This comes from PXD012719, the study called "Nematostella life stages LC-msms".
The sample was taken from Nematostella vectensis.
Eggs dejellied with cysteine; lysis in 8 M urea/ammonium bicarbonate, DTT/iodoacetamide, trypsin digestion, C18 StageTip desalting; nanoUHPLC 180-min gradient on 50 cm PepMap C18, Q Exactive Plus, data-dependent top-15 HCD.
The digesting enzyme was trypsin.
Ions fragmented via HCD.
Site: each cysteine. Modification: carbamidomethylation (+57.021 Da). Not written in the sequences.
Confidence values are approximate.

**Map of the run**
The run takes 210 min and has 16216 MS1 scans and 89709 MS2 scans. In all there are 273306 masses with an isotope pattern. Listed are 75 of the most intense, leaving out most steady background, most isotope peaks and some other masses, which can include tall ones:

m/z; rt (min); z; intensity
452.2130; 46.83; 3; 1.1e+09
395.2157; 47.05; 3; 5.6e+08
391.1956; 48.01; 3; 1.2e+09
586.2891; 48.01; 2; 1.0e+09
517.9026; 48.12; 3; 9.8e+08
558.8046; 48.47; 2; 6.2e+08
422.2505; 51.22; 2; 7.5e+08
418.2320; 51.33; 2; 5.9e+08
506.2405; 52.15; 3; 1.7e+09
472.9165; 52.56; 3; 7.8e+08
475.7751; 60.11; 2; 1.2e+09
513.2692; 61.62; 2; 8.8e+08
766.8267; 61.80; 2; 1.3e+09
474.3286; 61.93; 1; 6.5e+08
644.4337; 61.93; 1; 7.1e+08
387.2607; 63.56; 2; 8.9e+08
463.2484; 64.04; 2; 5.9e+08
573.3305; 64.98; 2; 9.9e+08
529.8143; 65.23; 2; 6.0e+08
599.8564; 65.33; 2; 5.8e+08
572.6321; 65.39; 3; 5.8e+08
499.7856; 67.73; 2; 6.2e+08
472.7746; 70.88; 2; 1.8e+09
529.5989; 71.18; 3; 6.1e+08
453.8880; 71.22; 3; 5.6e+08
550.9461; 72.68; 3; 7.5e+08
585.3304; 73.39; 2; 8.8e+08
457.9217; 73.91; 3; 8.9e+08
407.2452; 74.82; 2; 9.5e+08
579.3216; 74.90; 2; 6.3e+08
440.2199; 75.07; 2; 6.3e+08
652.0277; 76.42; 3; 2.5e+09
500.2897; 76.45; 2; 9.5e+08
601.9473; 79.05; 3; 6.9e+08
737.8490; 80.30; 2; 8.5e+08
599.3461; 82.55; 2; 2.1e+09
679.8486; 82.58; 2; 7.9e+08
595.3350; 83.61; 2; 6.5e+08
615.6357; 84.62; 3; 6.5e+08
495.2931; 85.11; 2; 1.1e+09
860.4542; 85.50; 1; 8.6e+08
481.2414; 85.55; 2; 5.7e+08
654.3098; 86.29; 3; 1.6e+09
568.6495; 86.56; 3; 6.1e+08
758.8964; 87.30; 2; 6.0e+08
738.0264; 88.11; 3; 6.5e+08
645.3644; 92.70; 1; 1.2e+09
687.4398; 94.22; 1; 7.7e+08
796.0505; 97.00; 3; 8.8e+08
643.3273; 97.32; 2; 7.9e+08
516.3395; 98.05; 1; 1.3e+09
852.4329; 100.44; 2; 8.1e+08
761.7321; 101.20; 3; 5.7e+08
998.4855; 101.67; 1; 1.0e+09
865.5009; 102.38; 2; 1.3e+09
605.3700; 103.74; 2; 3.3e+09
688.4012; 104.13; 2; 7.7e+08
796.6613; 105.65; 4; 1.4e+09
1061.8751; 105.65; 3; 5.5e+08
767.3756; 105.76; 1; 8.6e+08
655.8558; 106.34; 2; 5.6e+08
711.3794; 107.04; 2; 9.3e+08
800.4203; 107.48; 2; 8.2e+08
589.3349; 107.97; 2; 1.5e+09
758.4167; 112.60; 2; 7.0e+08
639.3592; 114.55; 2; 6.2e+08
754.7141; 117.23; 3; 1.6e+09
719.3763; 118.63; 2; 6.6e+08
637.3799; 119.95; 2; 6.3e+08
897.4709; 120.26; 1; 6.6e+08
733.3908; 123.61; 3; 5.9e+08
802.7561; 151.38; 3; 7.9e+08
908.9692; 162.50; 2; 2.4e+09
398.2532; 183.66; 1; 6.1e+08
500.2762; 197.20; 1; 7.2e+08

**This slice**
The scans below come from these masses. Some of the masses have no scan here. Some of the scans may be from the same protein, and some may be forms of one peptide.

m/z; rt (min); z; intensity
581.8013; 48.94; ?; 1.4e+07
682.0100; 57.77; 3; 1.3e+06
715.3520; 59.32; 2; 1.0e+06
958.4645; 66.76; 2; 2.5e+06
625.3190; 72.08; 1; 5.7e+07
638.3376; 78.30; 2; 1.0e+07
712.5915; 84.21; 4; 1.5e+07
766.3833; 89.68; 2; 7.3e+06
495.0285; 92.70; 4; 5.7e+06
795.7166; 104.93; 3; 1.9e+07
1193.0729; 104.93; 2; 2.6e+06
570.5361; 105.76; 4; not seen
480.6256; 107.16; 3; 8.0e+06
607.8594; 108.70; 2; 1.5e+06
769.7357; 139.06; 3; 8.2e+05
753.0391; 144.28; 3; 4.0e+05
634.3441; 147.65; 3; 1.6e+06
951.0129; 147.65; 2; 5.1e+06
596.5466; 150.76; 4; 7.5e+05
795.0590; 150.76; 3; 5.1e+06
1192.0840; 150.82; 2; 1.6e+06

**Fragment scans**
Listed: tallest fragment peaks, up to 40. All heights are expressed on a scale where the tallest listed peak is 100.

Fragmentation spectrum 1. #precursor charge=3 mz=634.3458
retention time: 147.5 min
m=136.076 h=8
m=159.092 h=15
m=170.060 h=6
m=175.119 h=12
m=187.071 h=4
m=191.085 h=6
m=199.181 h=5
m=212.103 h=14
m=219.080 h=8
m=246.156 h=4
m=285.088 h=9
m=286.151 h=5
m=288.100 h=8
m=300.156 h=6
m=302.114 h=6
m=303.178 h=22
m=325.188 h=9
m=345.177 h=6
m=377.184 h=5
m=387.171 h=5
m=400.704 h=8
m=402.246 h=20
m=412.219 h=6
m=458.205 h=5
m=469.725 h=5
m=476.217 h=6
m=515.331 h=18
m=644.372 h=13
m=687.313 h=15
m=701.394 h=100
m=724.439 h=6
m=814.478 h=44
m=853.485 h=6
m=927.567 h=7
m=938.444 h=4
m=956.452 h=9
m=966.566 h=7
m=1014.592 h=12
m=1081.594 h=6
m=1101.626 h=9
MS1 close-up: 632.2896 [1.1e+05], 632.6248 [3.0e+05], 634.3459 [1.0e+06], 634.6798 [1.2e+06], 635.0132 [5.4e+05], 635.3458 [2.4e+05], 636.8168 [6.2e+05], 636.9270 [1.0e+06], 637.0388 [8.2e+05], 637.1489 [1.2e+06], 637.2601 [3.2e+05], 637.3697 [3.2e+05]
Potential peptides:
1) MSSVAPNLSSLIGELVGAR: 99%
From: Nucleolar protein 56 (NEMVEDRAFT_v1g170437, A7SGM6)
Identified fragments:
175.119 → y1
246.156 → y2
303.178 → y3
402.246 → y4
515.331 → y5
644.372 → y6
701.394 → y7
814.478 → y8
927.567 → y9
1014.592 → y10
1101.626 → y11
219.080 → b2
476.217 → b5
687.313 → b7
286.151 → y3-17
288.100 → b3-18
387.171 → b4-18
458.205 → b5-18
956.452 → b10-18
191.085 → a2
187.071 → internal GE
212.103 → internal PN
300.156 → internal IGE
325.188 → internal PNL
345.177 → internal SSVA
412.219 → internal PNLS

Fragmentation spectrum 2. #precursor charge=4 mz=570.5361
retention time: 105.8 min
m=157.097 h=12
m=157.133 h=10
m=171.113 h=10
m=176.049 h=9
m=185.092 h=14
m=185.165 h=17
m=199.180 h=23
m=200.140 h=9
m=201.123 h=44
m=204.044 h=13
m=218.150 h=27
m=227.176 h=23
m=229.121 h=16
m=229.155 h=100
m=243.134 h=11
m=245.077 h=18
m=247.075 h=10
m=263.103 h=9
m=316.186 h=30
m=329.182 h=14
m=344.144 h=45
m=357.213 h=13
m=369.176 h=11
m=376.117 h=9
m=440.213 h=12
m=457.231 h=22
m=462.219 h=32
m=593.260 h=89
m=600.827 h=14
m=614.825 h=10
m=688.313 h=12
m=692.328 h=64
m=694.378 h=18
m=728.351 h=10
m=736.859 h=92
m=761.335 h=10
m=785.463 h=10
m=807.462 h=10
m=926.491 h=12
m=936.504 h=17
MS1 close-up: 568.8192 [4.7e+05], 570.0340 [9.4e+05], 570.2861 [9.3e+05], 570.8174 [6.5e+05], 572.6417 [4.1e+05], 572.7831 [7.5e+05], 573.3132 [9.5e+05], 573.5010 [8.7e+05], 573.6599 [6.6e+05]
Potential peptides:
1) KDLSEDKLEGLEDIVMDEAK as its M+2 isotope: 90%
From: Nucleolar protein 56 (NEMVEDRAFT_v1g170437, A7SGM6)
Identified fragments:
218.150 → y2
462.219 → y4
593.260 → y5
692.328 → y6
357.213 → b3
688.313 → b6
614.825 → b11^2
736.859 → b13^2
200.140 → y2-18
201.123 → y2-17
329.182 → y3-18
728.351 → b13-17^2
171.113 → internal GL
243.134 → internal LE
245.077 → internal ED
247.075 → internal MD
376.117 → internal MDE
457.231 → internal EDIV

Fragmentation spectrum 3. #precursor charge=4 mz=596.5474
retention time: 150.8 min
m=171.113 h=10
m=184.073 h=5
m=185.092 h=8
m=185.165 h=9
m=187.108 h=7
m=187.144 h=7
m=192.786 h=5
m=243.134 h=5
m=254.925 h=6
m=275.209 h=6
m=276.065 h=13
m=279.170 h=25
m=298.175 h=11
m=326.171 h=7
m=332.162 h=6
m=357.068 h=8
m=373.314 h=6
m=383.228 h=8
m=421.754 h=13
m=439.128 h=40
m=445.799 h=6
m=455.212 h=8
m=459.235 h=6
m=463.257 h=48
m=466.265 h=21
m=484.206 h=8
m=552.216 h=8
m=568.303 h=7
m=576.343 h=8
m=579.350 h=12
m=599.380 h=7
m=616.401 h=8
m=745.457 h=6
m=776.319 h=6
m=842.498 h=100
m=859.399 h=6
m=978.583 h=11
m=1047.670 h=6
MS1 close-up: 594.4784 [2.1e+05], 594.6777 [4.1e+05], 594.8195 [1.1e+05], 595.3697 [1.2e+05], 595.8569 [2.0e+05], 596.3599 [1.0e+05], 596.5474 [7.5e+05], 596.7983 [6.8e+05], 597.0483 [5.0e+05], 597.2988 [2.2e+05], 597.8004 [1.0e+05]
Potential peptides:
1) GIEDMLSMICDYIPEVEIKK: 90%
From: Prosaposin (NEMVEDRAFT_v1g233046, A7SDD7)
Identified fragments:
275.209 → y2
616.401 → y5
842.498 → y7
421.754 → y7^2
171.113 → b2
599.380 → y5-17
326.171 → internal PEV
332.162 → internal MLS
439.128 → internal CDY
455.212 → internal PEVE
552.216 → internal ICDY

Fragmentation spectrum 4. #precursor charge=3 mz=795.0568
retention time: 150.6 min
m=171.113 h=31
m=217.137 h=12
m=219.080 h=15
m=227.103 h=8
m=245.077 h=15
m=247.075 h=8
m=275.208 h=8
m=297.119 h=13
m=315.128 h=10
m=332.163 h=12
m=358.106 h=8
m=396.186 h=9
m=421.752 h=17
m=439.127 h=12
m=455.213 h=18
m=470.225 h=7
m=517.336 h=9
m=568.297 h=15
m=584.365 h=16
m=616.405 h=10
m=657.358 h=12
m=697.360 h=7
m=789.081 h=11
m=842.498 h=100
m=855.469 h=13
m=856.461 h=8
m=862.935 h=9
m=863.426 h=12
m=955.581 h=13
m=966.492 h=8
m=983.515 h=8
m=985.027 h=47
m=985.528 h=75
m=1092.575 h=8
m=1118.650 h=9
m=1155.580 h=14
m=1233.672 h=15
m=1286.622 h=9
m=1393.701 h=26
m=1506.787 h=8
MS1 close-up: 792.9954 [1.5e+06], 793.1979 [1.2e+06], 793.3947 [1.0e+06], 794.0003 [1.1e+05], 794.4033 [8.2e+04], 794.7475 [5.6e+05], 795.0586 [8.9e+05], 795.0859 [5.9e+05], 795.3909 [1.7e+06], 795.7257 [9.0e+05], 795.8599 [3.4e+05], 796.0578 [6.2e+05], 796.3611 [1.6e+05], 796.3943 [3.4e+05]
The same neutral mass as scan 3, in a different charge state and at about the same time. The peaks in common include scan 3's b2, y2, y5, y7 and y7^2.
Potential peptides:
1) GIEDMLSMICDYIPEVEIKK: 99%
From: Prosaposin (NEMVEDRAFT_v1g233046, A7SDD7)
Identified fragments:
275.208 → y2
517.336 → y4
616.405 → y5
842.498 → y7
421.752 → y7^2
955.581 → y8
1118.650 → y9
1233.672 → y10
1393.701 → y11
697.360 → y11^2
1506.787 → y12
862.935 → y14^2
171.113 → b2
332.163 → internal MLS
439.127 → internal CDY
455.213 → internal PEVE
568.297 → internal PEVEI

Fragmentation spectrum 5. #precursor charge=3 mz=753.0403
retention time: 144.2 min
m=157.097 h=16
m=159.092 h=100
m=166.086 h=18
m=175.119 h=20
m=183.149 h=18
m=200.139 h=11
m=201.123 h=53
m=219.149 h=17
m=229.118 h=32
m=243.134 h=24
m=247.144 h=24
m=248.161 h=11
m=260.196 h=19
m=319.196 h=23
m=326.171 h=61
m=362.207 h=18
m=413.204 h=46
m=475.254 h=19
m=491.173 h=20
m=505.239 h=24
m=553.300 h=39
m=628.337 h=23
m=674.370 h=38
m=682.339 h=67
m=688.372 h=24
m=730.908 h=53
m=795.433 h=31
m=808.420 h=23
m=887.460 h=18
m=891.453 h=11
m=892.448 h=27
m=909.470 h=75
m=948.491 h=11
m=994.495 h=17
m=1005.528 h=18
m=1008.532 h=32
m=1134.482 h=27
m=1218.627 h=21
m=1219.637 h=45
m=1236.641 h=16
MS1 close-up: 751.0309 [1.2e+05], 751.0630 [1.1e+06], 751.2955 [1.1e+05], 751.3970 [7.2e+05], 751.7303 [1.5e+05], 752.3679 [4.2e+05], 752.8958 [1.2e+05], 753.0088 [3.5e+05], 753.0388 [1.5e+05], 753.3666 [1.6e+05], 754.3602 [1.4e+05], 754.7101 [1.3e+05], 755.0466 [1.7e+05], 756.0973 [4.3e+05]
Potential peptides:
1) SSMGMDISPLDLVNIESFATK as its M+2 isotope: 90%
From: Nucleolar protein 56 (NEMVEDRAFT_v1g170437, A7SGM6)
Identified fragments:
248.161 → y2
319.196 → y3
553.300 → y5
682.339 → y6
795.433 → y7
909.470 → y8
1008.532 → y9
1236.641 → y11
1134.482 → b11
891.453 → y8-18
892.448 → y8-17
1218.627 → y11-18
1219.637 → y11-17
326.171 → internal PLD
413.204 → internal DISP

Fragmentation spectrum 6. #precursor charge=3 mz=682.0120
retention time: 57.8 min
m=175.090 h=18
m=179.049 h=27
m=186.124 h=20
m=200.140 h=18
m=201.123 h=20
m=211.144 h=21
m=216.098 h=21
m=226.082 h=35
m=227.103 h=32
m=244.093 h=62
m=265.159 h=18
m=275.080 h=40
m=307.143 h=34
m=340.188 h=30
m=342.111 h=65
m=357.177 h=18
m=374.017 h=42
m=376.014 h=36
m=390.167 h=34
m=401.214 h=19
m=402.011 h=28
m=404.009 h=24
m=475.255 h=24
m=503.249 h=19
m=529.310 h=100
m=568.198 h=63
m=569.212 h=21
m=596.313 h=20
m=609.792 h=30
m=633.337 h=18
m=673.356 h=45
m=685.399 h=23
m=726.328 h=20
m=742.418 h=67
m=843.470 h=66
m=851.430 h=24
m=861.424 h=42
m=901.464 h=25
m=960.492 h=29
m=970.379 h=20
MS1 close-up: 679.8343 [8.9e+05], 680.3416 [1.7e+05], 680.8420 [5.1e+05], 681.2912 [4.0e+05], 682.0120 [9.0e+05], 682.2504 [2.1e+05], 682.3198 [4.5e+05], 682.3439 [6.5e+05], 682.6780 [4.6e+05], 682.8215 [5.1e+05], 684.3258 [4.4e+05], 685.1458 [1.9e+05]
Potential peptides:
1) ENVNELKDCVTGGVPERK: 90%
From: RNA helicase (NEMVEDRAFT_v1g95706, A7RWA7)
Identified fragments:
529.310 → y4
265.159 → y4^2
685.399 → y6
742.418 → y7
843.470 → y8
851.430 → y15^2
244.093 → b2
226.082 → b2-18
216.098 → a2
357.177 → internal NEL

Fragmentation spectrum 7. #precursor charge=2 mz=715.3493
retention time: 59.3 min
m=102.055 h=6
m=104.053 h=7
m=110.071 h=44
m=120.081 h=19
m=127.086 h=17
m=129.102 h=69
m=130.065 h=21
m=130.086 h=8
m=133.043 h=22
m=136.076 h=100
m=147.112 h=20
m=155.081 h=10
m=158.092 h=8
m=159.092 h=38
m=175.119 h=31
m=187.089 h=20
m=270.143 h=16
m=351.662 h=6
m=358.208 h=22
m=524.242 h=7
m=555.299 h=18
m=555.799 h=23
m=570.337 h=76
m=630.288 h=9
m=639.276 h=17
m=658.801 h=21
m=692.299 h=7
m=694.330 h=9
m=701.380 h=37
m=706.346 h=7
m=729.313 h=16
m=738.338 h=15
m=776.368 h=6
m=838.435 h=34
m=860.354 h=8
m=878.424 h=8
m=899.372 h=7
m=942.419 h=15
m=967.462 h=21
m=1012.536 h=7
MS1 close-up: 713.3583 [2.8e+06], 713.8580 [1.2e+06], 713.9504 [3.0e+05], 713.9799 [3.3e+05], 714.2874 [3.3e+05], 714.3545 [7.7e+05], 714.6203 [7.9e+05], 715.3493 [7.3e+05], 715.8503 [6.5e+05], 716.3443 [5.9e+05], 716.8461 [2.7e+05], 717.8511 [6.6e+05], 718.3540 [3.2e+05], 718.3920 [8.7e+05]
Potential peptides:
1) IGYEEHMPGQLR: 99%
From: Clu domain-containing protein (NEMVEDRAFT_v1g60050, A7RFD0)
Identified fragments:
175.119 → y1
570.337 → y5
701.380 → y6
838.435 → y7
967.462 → y8
630.288 → y10^2
658.801 → y11^2
729.313 → b6
860.354 → b7
158.092 → y1-17
706.346 → p-18^2
127.086 → internal PG-28
155.081 → internal PG
102.055 → imm E
104.053 → imm M
110.071 → imm H
136.076 → imm Y

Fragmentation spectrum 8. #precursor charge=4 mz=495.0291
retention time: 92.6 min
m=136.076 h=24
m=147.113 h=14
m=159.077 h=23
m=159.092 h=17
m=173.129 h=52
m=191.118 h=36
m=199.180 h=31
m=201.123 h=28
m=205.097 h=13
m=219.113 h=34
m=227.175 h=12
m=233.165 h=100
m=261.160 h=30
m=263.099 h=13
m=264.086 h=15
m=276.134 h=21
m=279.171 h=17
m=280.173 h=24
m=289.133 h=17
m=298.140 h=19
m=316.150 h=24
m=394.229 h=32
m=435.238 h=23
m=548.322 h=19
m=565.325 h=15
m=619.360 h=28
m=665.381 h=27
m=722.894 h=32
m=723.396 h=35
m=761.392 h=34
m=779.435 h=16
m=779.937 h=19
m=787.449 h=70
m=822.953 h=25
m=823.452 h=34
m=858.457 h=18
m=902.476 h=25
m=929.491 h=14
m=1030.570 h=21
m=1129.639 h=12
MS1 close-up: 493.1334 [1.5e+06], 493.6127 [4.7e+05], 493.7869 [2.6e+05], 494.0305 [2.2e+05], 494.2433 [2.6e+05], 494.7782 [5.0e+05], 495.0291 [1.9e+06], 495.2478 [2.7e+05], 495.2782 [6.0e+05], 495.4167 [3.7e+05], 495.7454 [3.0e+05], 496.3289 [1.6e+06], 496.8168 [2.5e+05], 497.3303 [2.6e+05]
Potential peptides:
1) LFASLDSIVKDPAALCKK as its M+1 isotope: 99%
From: Prosaposin (NEMVEDRAFT_v1g233046, A7SDD7)
Identified fragments:
147.113 → y1
435.238 → y3
548.322 → y4
619.360 → y5
787.449 → y7
394.229 → y7^2
902.476 → y8
1030.570 → y9
1129.639 → y10
565.325 → y10^2
665.381 → y12^2
722.894 → y13^2
779.435 → y14^2
822.953 → y15^2
261.160 → b2
233.165 → a2
159.077 → internal AS
173.129 → internal SL-28
191.118 → internal FA-28
201.123 → internal SL
219.113 → internal FA
289.133 → internal CK
298.140 → internal SLD-18
316.150 → internal SLD
723.396 → y13^2+i
779.937 → y14^2+i
823.452 → y15^2+i

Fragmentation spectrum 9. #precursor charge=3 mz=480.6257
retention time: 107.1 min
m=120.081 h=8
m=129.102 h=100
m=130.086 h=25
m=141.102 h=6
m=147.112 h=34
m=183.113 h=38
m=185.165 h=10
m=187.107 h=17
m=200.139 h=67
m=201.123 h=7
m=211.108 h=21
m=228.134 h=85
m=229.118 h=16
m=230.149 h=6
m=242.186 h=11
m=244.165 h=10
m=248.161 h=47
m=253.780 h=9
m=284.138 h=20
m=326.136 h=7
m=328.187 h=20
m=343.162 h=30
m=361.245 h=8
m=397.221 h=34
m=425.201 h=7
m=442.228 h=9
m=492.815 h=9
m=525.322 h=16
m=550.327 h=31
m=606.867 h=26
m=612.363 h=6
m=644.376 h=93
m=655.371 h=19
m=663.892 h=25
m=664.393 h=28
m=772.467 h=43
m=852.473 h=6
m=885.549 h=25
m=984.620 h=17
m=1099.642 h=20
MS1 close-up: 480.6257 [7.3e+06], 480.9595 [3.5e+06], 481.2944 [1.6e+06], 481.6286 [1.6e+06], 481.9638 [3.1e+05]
Potential peptides:
1) INLDVLKPWITK: 99%
From: Serine/arginine repetitive matrix protein 1 (NEMVEDRAFT_v1g132837, A7SUQ0)
Identified fragments:
147.112 → y1
248.161 → y2
361.245 → y3
644.376 → y5
772.467 → y6
885.549 → y7
984.620 → y8
492.815 → y8^2
1099.642 → y9
550.327 → y9^2
606.867 → y10^2
663.892 → y11^2
228.134 → b2
129.102 → y1-18
130.086 → y1-17
230.149 → y2-18
655.371 → y11-17^2
211.108 → b2-17
200.139 → a2
201.123 → internal LD-28
229.118 → internal LD
242.186 → internal LK
284.138 → internal PW
328.187 → internal LDV
343.162 → internal NLD
397.221 → internal PWI
442.228 → internal NLDV
664.393 → y11^2+i

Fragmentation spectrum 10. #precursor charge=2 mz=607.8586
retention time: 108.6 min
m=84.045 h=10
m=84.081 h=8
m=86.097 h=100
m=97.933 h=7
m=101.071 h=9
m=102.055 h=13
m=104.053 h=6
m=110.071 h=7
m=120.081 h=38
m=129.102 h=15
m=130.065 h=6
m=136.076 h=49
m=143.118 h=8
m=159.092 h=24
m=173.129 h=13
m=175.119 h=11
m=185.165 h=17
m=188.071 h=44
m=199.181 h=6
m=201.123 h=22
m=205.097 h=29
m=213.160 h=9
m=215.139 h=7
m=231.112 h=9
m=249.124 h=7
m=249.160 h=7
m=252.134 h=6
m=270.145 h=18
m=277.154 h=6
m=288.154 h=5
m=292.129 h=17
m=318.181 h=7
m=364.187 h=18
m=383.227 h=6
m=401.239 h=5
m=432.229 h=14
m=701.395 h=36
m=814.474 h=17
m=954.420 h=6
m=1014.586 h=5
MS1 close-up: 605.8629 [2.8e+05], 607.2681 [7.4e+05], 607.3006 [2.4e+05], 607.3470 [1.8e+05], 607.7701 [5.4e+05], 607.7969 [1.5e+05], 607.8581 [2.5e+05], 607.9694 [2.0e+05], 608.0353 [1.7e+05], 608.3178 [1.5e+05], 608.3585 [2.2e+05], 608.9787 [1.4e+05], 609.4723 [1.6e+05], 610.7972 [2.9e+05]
Relative to scan 1, this peptide measures about 686.31 Da lighter. Recurring here: that scan's y1, y7, y8 and y10.
Potential peptides:
1) LSSLIGELVGAR: 85%
From: Nucleolar protein 56 (NEMVEDRAFT_v1g170437, A7SGM6)
Identified fragments:
175.119 → y1
701.395 → y7
814.474 → y8
1014.586 → y10
201.123 → b2
288.154 → b3
401.239 → b4
270.145 → b3-18
383.227 → b4-18
173.129 → a2
84.045 → imm E-18
86.097 → imm L/I
102.055 → imm E

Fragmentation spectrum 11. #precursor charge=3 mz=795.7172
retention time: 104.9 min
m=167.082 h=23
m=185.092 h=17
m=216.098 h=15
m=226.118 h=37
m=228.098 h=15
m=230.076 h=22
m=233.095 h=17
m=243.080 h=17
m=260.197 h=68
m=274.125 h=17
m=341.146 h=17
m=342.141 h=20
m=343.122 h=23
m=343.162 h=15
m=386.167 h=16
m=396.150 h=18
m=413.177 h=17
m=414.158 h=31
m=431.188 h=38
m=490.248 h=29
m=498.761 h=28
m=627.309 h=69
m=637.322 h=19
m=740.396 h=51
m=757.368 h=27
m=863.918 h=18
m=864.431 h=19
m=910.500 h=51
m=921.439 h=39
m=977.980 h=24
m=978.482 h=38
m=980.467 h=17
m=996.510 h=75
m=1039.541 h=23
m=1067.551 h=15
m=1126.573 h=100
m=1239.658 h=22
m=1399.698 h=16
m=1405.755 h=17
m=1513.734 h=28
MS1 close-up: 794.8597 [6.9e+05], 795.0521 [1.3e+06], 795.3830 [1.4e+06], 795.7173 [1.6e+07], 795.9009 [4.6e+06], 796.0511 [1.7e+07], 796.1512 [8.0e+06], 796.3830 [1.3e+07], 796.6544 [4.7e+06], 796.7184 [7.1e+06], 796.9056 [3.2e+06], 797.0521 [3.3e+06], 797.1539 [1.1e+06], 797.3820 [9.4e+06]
Potential peptides:
1) SGTNALDNVNCISEGIIHDDLK: 99%
From: Nucleolar protein 56 (NEMVEDRAFT_v1g170437, A7SGM6)
Identified fragments:
260.197 → y2
490.248 → y4
627.309 → y5
740.396 → y6
910.500 → y8
1039.541 → y9
1126.573 → y10
1239.658 → y11
1399.698 → y12
1513.734 → y13
757.368 → y13^2
863.918 → y15^2
921.439 → y16^2
977.980 → y17^2
431.188 → b5
228.098 → b3-18
342.141 → b4-18
343.122 → b4-17
413.177 → b5-18
414.158 → b5-17
216.098 → internal TN
230.076 → internal DN
343.162 → internal LDN
978.482 → y17^2+i

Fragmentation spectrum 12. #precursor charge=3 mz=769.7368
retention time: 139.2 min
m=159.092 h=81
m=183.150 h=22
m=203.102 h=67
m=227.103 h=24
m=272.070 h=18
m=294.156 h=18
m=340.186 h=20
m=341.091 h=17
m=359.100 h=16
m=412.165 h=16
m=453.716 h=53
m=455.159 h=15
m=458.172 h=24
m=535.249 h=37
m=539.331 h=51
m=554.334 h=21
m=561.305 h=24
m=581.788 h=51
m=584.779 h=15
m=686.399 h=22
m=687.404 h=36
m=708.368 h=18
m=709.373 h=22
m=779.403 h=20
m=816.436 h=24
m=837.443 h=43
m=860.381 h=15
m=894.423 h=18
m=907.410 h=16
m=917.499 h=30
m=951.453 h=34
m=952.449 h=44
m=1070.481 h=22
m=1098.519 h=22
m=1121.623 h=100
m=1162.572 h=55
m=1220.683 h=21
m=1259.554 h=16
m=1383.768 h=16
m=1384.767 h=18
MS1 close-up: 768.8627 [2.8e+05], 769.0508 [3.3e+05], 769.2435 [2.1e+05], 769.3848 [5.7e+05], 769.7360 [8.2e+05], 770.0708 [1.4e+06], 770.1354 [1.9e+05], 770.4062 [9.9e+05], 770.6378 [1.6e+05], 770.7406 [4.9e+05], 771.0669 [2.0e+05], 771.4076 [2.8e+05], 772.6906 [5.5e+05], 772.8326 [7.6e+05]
Potential peptides:
1) QCSVAIQHYVPELIDFFIK: 60%
From: Prosaposin (NEMVEDRAFT_v1g233046, A7SDD7), if the peptide is right
Identified fragments:
554.334 → y4
1121.623 → y9
561.305 → y9^2
1220.683 → y10
1383.768 → y11
816.436 → y13-17^2
272.070 → b2-17
359.100 → b3-17
458.172 → b4-17
907.410 → b8-17
453.716 → b8-18^2
1070.481 → b9-17
535.249 → b9-18^2
584.779 → b10-18^2
340.186 → internal PEL
1384.767 → y11+i

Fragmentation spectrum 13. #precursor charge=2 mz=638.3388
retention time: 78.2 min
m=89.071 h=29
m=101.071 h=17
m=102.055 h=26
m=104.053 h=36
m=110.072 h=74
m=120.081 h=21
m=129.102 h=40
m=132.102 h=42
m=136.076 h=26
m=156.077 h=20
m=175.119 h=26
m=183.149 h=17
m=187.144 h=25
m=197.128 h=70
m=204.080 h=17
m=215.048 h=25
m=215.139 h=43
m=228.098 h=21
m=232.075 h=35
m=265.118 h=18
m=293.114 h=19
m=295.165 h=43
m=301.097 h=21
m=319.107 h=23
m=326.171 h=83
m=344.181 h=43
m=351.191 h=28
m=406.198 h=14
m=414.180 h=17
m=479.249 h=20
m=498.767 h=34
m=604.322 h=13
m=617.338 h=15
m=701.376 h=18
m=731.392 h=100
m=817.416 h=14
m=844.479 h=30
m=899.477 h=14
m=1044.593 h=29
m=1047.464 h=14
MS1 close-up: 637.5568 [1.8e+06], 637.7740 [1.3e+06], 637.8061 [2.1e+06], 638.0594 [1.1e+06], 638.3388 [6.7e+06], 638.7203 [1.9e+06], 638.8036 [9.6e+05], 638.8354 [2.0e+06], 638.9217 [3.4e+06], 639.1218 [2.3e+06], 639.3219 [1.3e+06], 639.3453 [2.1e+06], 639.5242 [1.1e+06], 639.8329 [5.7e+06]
Potential peptides:
1) ACSLLPSELSAK: 90%
From: Prosaposin (NEMVEDRAFT_v1g233046, A7SDD7)
Identified fragments:
731.392 → y7
844.479 → y8
1044.593 → y10
232.075 → b2
319.107 → b3
129.102 → y1-18
301.097 → b3-18
414.180 → b4-18
204.080 → a2
102.055 → imm E

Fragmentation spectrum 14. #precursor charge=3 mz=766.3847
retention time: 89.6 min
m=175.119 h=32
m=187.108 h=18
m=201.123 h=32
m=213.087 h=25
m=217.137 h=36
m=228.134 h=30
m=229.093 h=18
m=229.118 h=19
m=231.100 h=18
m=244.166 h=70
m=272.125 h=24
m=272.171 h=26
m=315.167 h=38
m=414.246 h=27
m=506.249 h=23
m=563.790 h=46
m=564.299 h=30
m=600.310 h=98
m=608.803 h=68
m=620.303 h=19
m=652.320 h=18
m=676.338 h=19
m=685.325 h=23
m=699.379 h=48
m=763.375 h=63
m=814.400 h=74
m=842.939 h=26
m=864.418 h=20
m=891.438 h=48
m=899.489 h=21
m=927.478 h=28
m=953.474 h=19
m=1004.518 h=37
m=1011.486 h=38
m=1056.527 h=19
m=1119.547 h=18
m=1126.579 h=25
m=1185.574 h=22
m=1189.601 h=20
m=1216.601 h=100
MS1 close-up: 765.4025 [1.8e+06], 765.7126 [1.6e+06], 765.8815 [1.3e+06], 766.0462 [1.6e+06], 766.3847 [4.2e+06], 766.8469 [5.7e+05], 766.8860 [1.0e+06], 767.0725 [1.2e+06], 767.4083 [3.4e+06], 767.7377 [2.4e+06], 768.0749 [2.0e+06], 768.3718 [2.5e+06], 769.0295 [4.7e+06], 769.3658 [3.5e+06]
Potential peptides:
1) KHPDADSLFVEEIDVGEAAPR as its M+2 isotope: 99%
From: tRNA-binding domain-containing protein (NEMVEDRAFT_v1g87276, A7RN11)
Identified fragments:
175.119 → y1
272.171 → y2
414.246 → y4
600.310 → y6
699.379 → y7
814.400 → y8
927.478 → y9
1056.527 → y10
1185.574 → y11
864.418 → b8
1011.486 → b9
506.249 → b9^2
620.303 → b11^2
272.125 → internal DVG

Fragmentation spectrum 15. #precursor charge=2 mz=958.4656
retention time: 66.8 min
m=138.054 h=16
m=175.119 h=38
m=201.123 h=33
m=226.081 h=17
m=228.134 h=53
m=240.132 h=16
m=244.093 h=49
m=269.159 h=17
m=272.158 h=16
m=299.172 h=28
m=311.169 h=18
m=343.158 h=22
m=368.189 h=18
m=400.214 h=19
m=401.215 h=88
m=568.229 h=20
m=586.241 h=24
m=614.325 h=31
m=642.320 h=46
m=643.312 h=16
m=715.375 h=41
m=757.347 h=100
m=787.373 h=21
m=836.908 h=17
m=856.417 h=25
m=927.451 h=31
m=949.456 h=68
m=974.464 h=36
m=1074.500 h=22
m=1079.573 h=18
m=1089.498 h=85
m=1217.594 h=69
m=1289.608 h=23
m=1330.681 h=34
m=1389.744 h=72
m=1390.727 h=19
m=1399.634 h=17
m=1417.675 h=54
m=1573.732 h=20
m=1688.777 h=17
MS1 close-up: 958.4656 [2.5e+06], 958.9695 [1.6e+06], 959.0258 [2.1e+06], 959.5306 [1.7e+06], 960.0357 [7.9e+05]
Against scan 6, this peptide measures about 128.10 Da lighter. The peaks in common include that scan's b2. Moved by the same mass, divided by the ion's charge: that scan's y4 to 401.215 (y3 here), y7 to 614.325 (y6 here), y8 to 715.375 (y7 here), y15^2 to 787.373 (y14^2 here).
Potential peptides:
1) ENVNELKDCVTGGVPER: 99%
From: RNA helicase (NEMVEDRAFT_v1g95706, A7RWA7)
Identified fragments:
175.119 → y1
401.215 → y3
614.325 → y6
715.375 → y7
974.464 → y9
1089.498 → y10
1217.594 → y11
1330.681 → y12
787.373 → y14^2
836.908 → y15^2
244.093 → b2
343.158 → b3
586.241 → b5
226.081 → b2-18
568.229 → b5-18
1399.634 → b13-17
949.456 → p-18^2
201.123 → internal VT
311.169 → internal GGVP

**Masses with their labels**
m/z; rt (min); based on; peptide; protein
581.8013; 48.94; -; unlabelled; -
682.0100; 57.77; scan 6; ENVNELKDCVTGGVPERK; RNA helicase (A7RWA7)
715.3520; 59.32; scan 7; IGYEEHMPGQLR; Clu domain-containing protein (A7RFD0)
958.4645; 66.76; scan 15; ENVNELKDCVTGGVPER; RNA helicase (A7RWA7)
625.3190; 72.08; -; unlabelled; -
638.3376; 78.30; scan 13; ACSLLPSELSAK; Prosaposin (A7SDD7)
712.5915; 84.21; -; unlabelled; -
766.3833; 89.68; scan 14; KHPDADSLFVEEIDVGEAAPR as its M+2 isotope; tRNA-binding domain-containing protein (A7RN11)
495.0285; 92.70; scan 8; LFASLDSIVKDPAALCKK as its M+1 isotope; Prosaposin (A7SDD7)
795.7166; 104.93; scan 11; SGTNALDNVNCISEGIIHDDLK; Nucleolar protein 56 (A7SGM6)
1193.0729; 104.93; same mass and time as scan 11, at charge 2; SGTNALDNVNCISEGIIHDDLK; Nucleolar protein 56 (A7SGM6)
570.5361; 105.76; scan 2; KDLSEDKLEGLEDIVMDEAK as its M+2 isotope; Nucleolar protein 56 (A7SGM6)
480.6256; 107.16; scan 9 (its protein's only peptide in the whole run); INLDVLKPWITK; Serine/arginine repetitive matrix protein 1 (A7SUQ0) (rests on one peptide)
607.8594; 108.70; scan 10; LSSLIGELVGAR; Nucleolar protein 56 (A7SGM6)
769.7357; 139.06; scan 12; QCSVAIQHYVPELIDFFIK (uncertain); Prosaposin (A7SDD7), if the peptide is right
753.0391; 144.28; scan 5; SSMGMDISPLDLVNIESFATK as its M+2 isotope; Nucleolar protein 56 (A7SGM6)
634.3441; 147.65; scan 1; MSSVAPNLSSLIGELVGAR; Nucleolar protein 56 (A7SGM6)
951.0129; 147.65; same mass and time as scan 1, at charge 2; MSSVAPNLSSLIGELVGAR; Nucleolar protein 56 (A7SGM6)
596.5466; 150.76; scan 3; GIEDMLSMICDYIPEVEIKK; Prosaposin (A7SDD7)
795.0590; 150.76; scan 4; GIEDMLSMICDYIPEVEIKK; Prosaposin (A7SDD7)
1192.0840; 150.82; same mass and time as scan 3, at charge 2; GIEDMLSMICDYIPEVEIKK; Prosaposin (A7SDD7)

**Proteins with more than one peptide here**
- Scans 1, 2, 5, 10 and 11: 5 peptides of Nucleolar protein 56 (NEMVEDRAFT_v1g170437, A7SGM6). These scans cover residues 55-76, 222-241, 251-271 and 290-308 of its 538 residues.
- Scans 3, 4, 8 and 13: 3 peptides of Prosaposin (NEMVEDRAFT_v1g233046, A7SDD7). These scans cover residues 103-114, 126-143 and 318-337 of its 373 residues. Scan 12 may belong here too.
- Scans 6 and 15: 2 peptides of RNA helicase (NEMVEDRAFT_v1g95706, A7RWA7). These scans cover residues 202-219 of its 672 residues.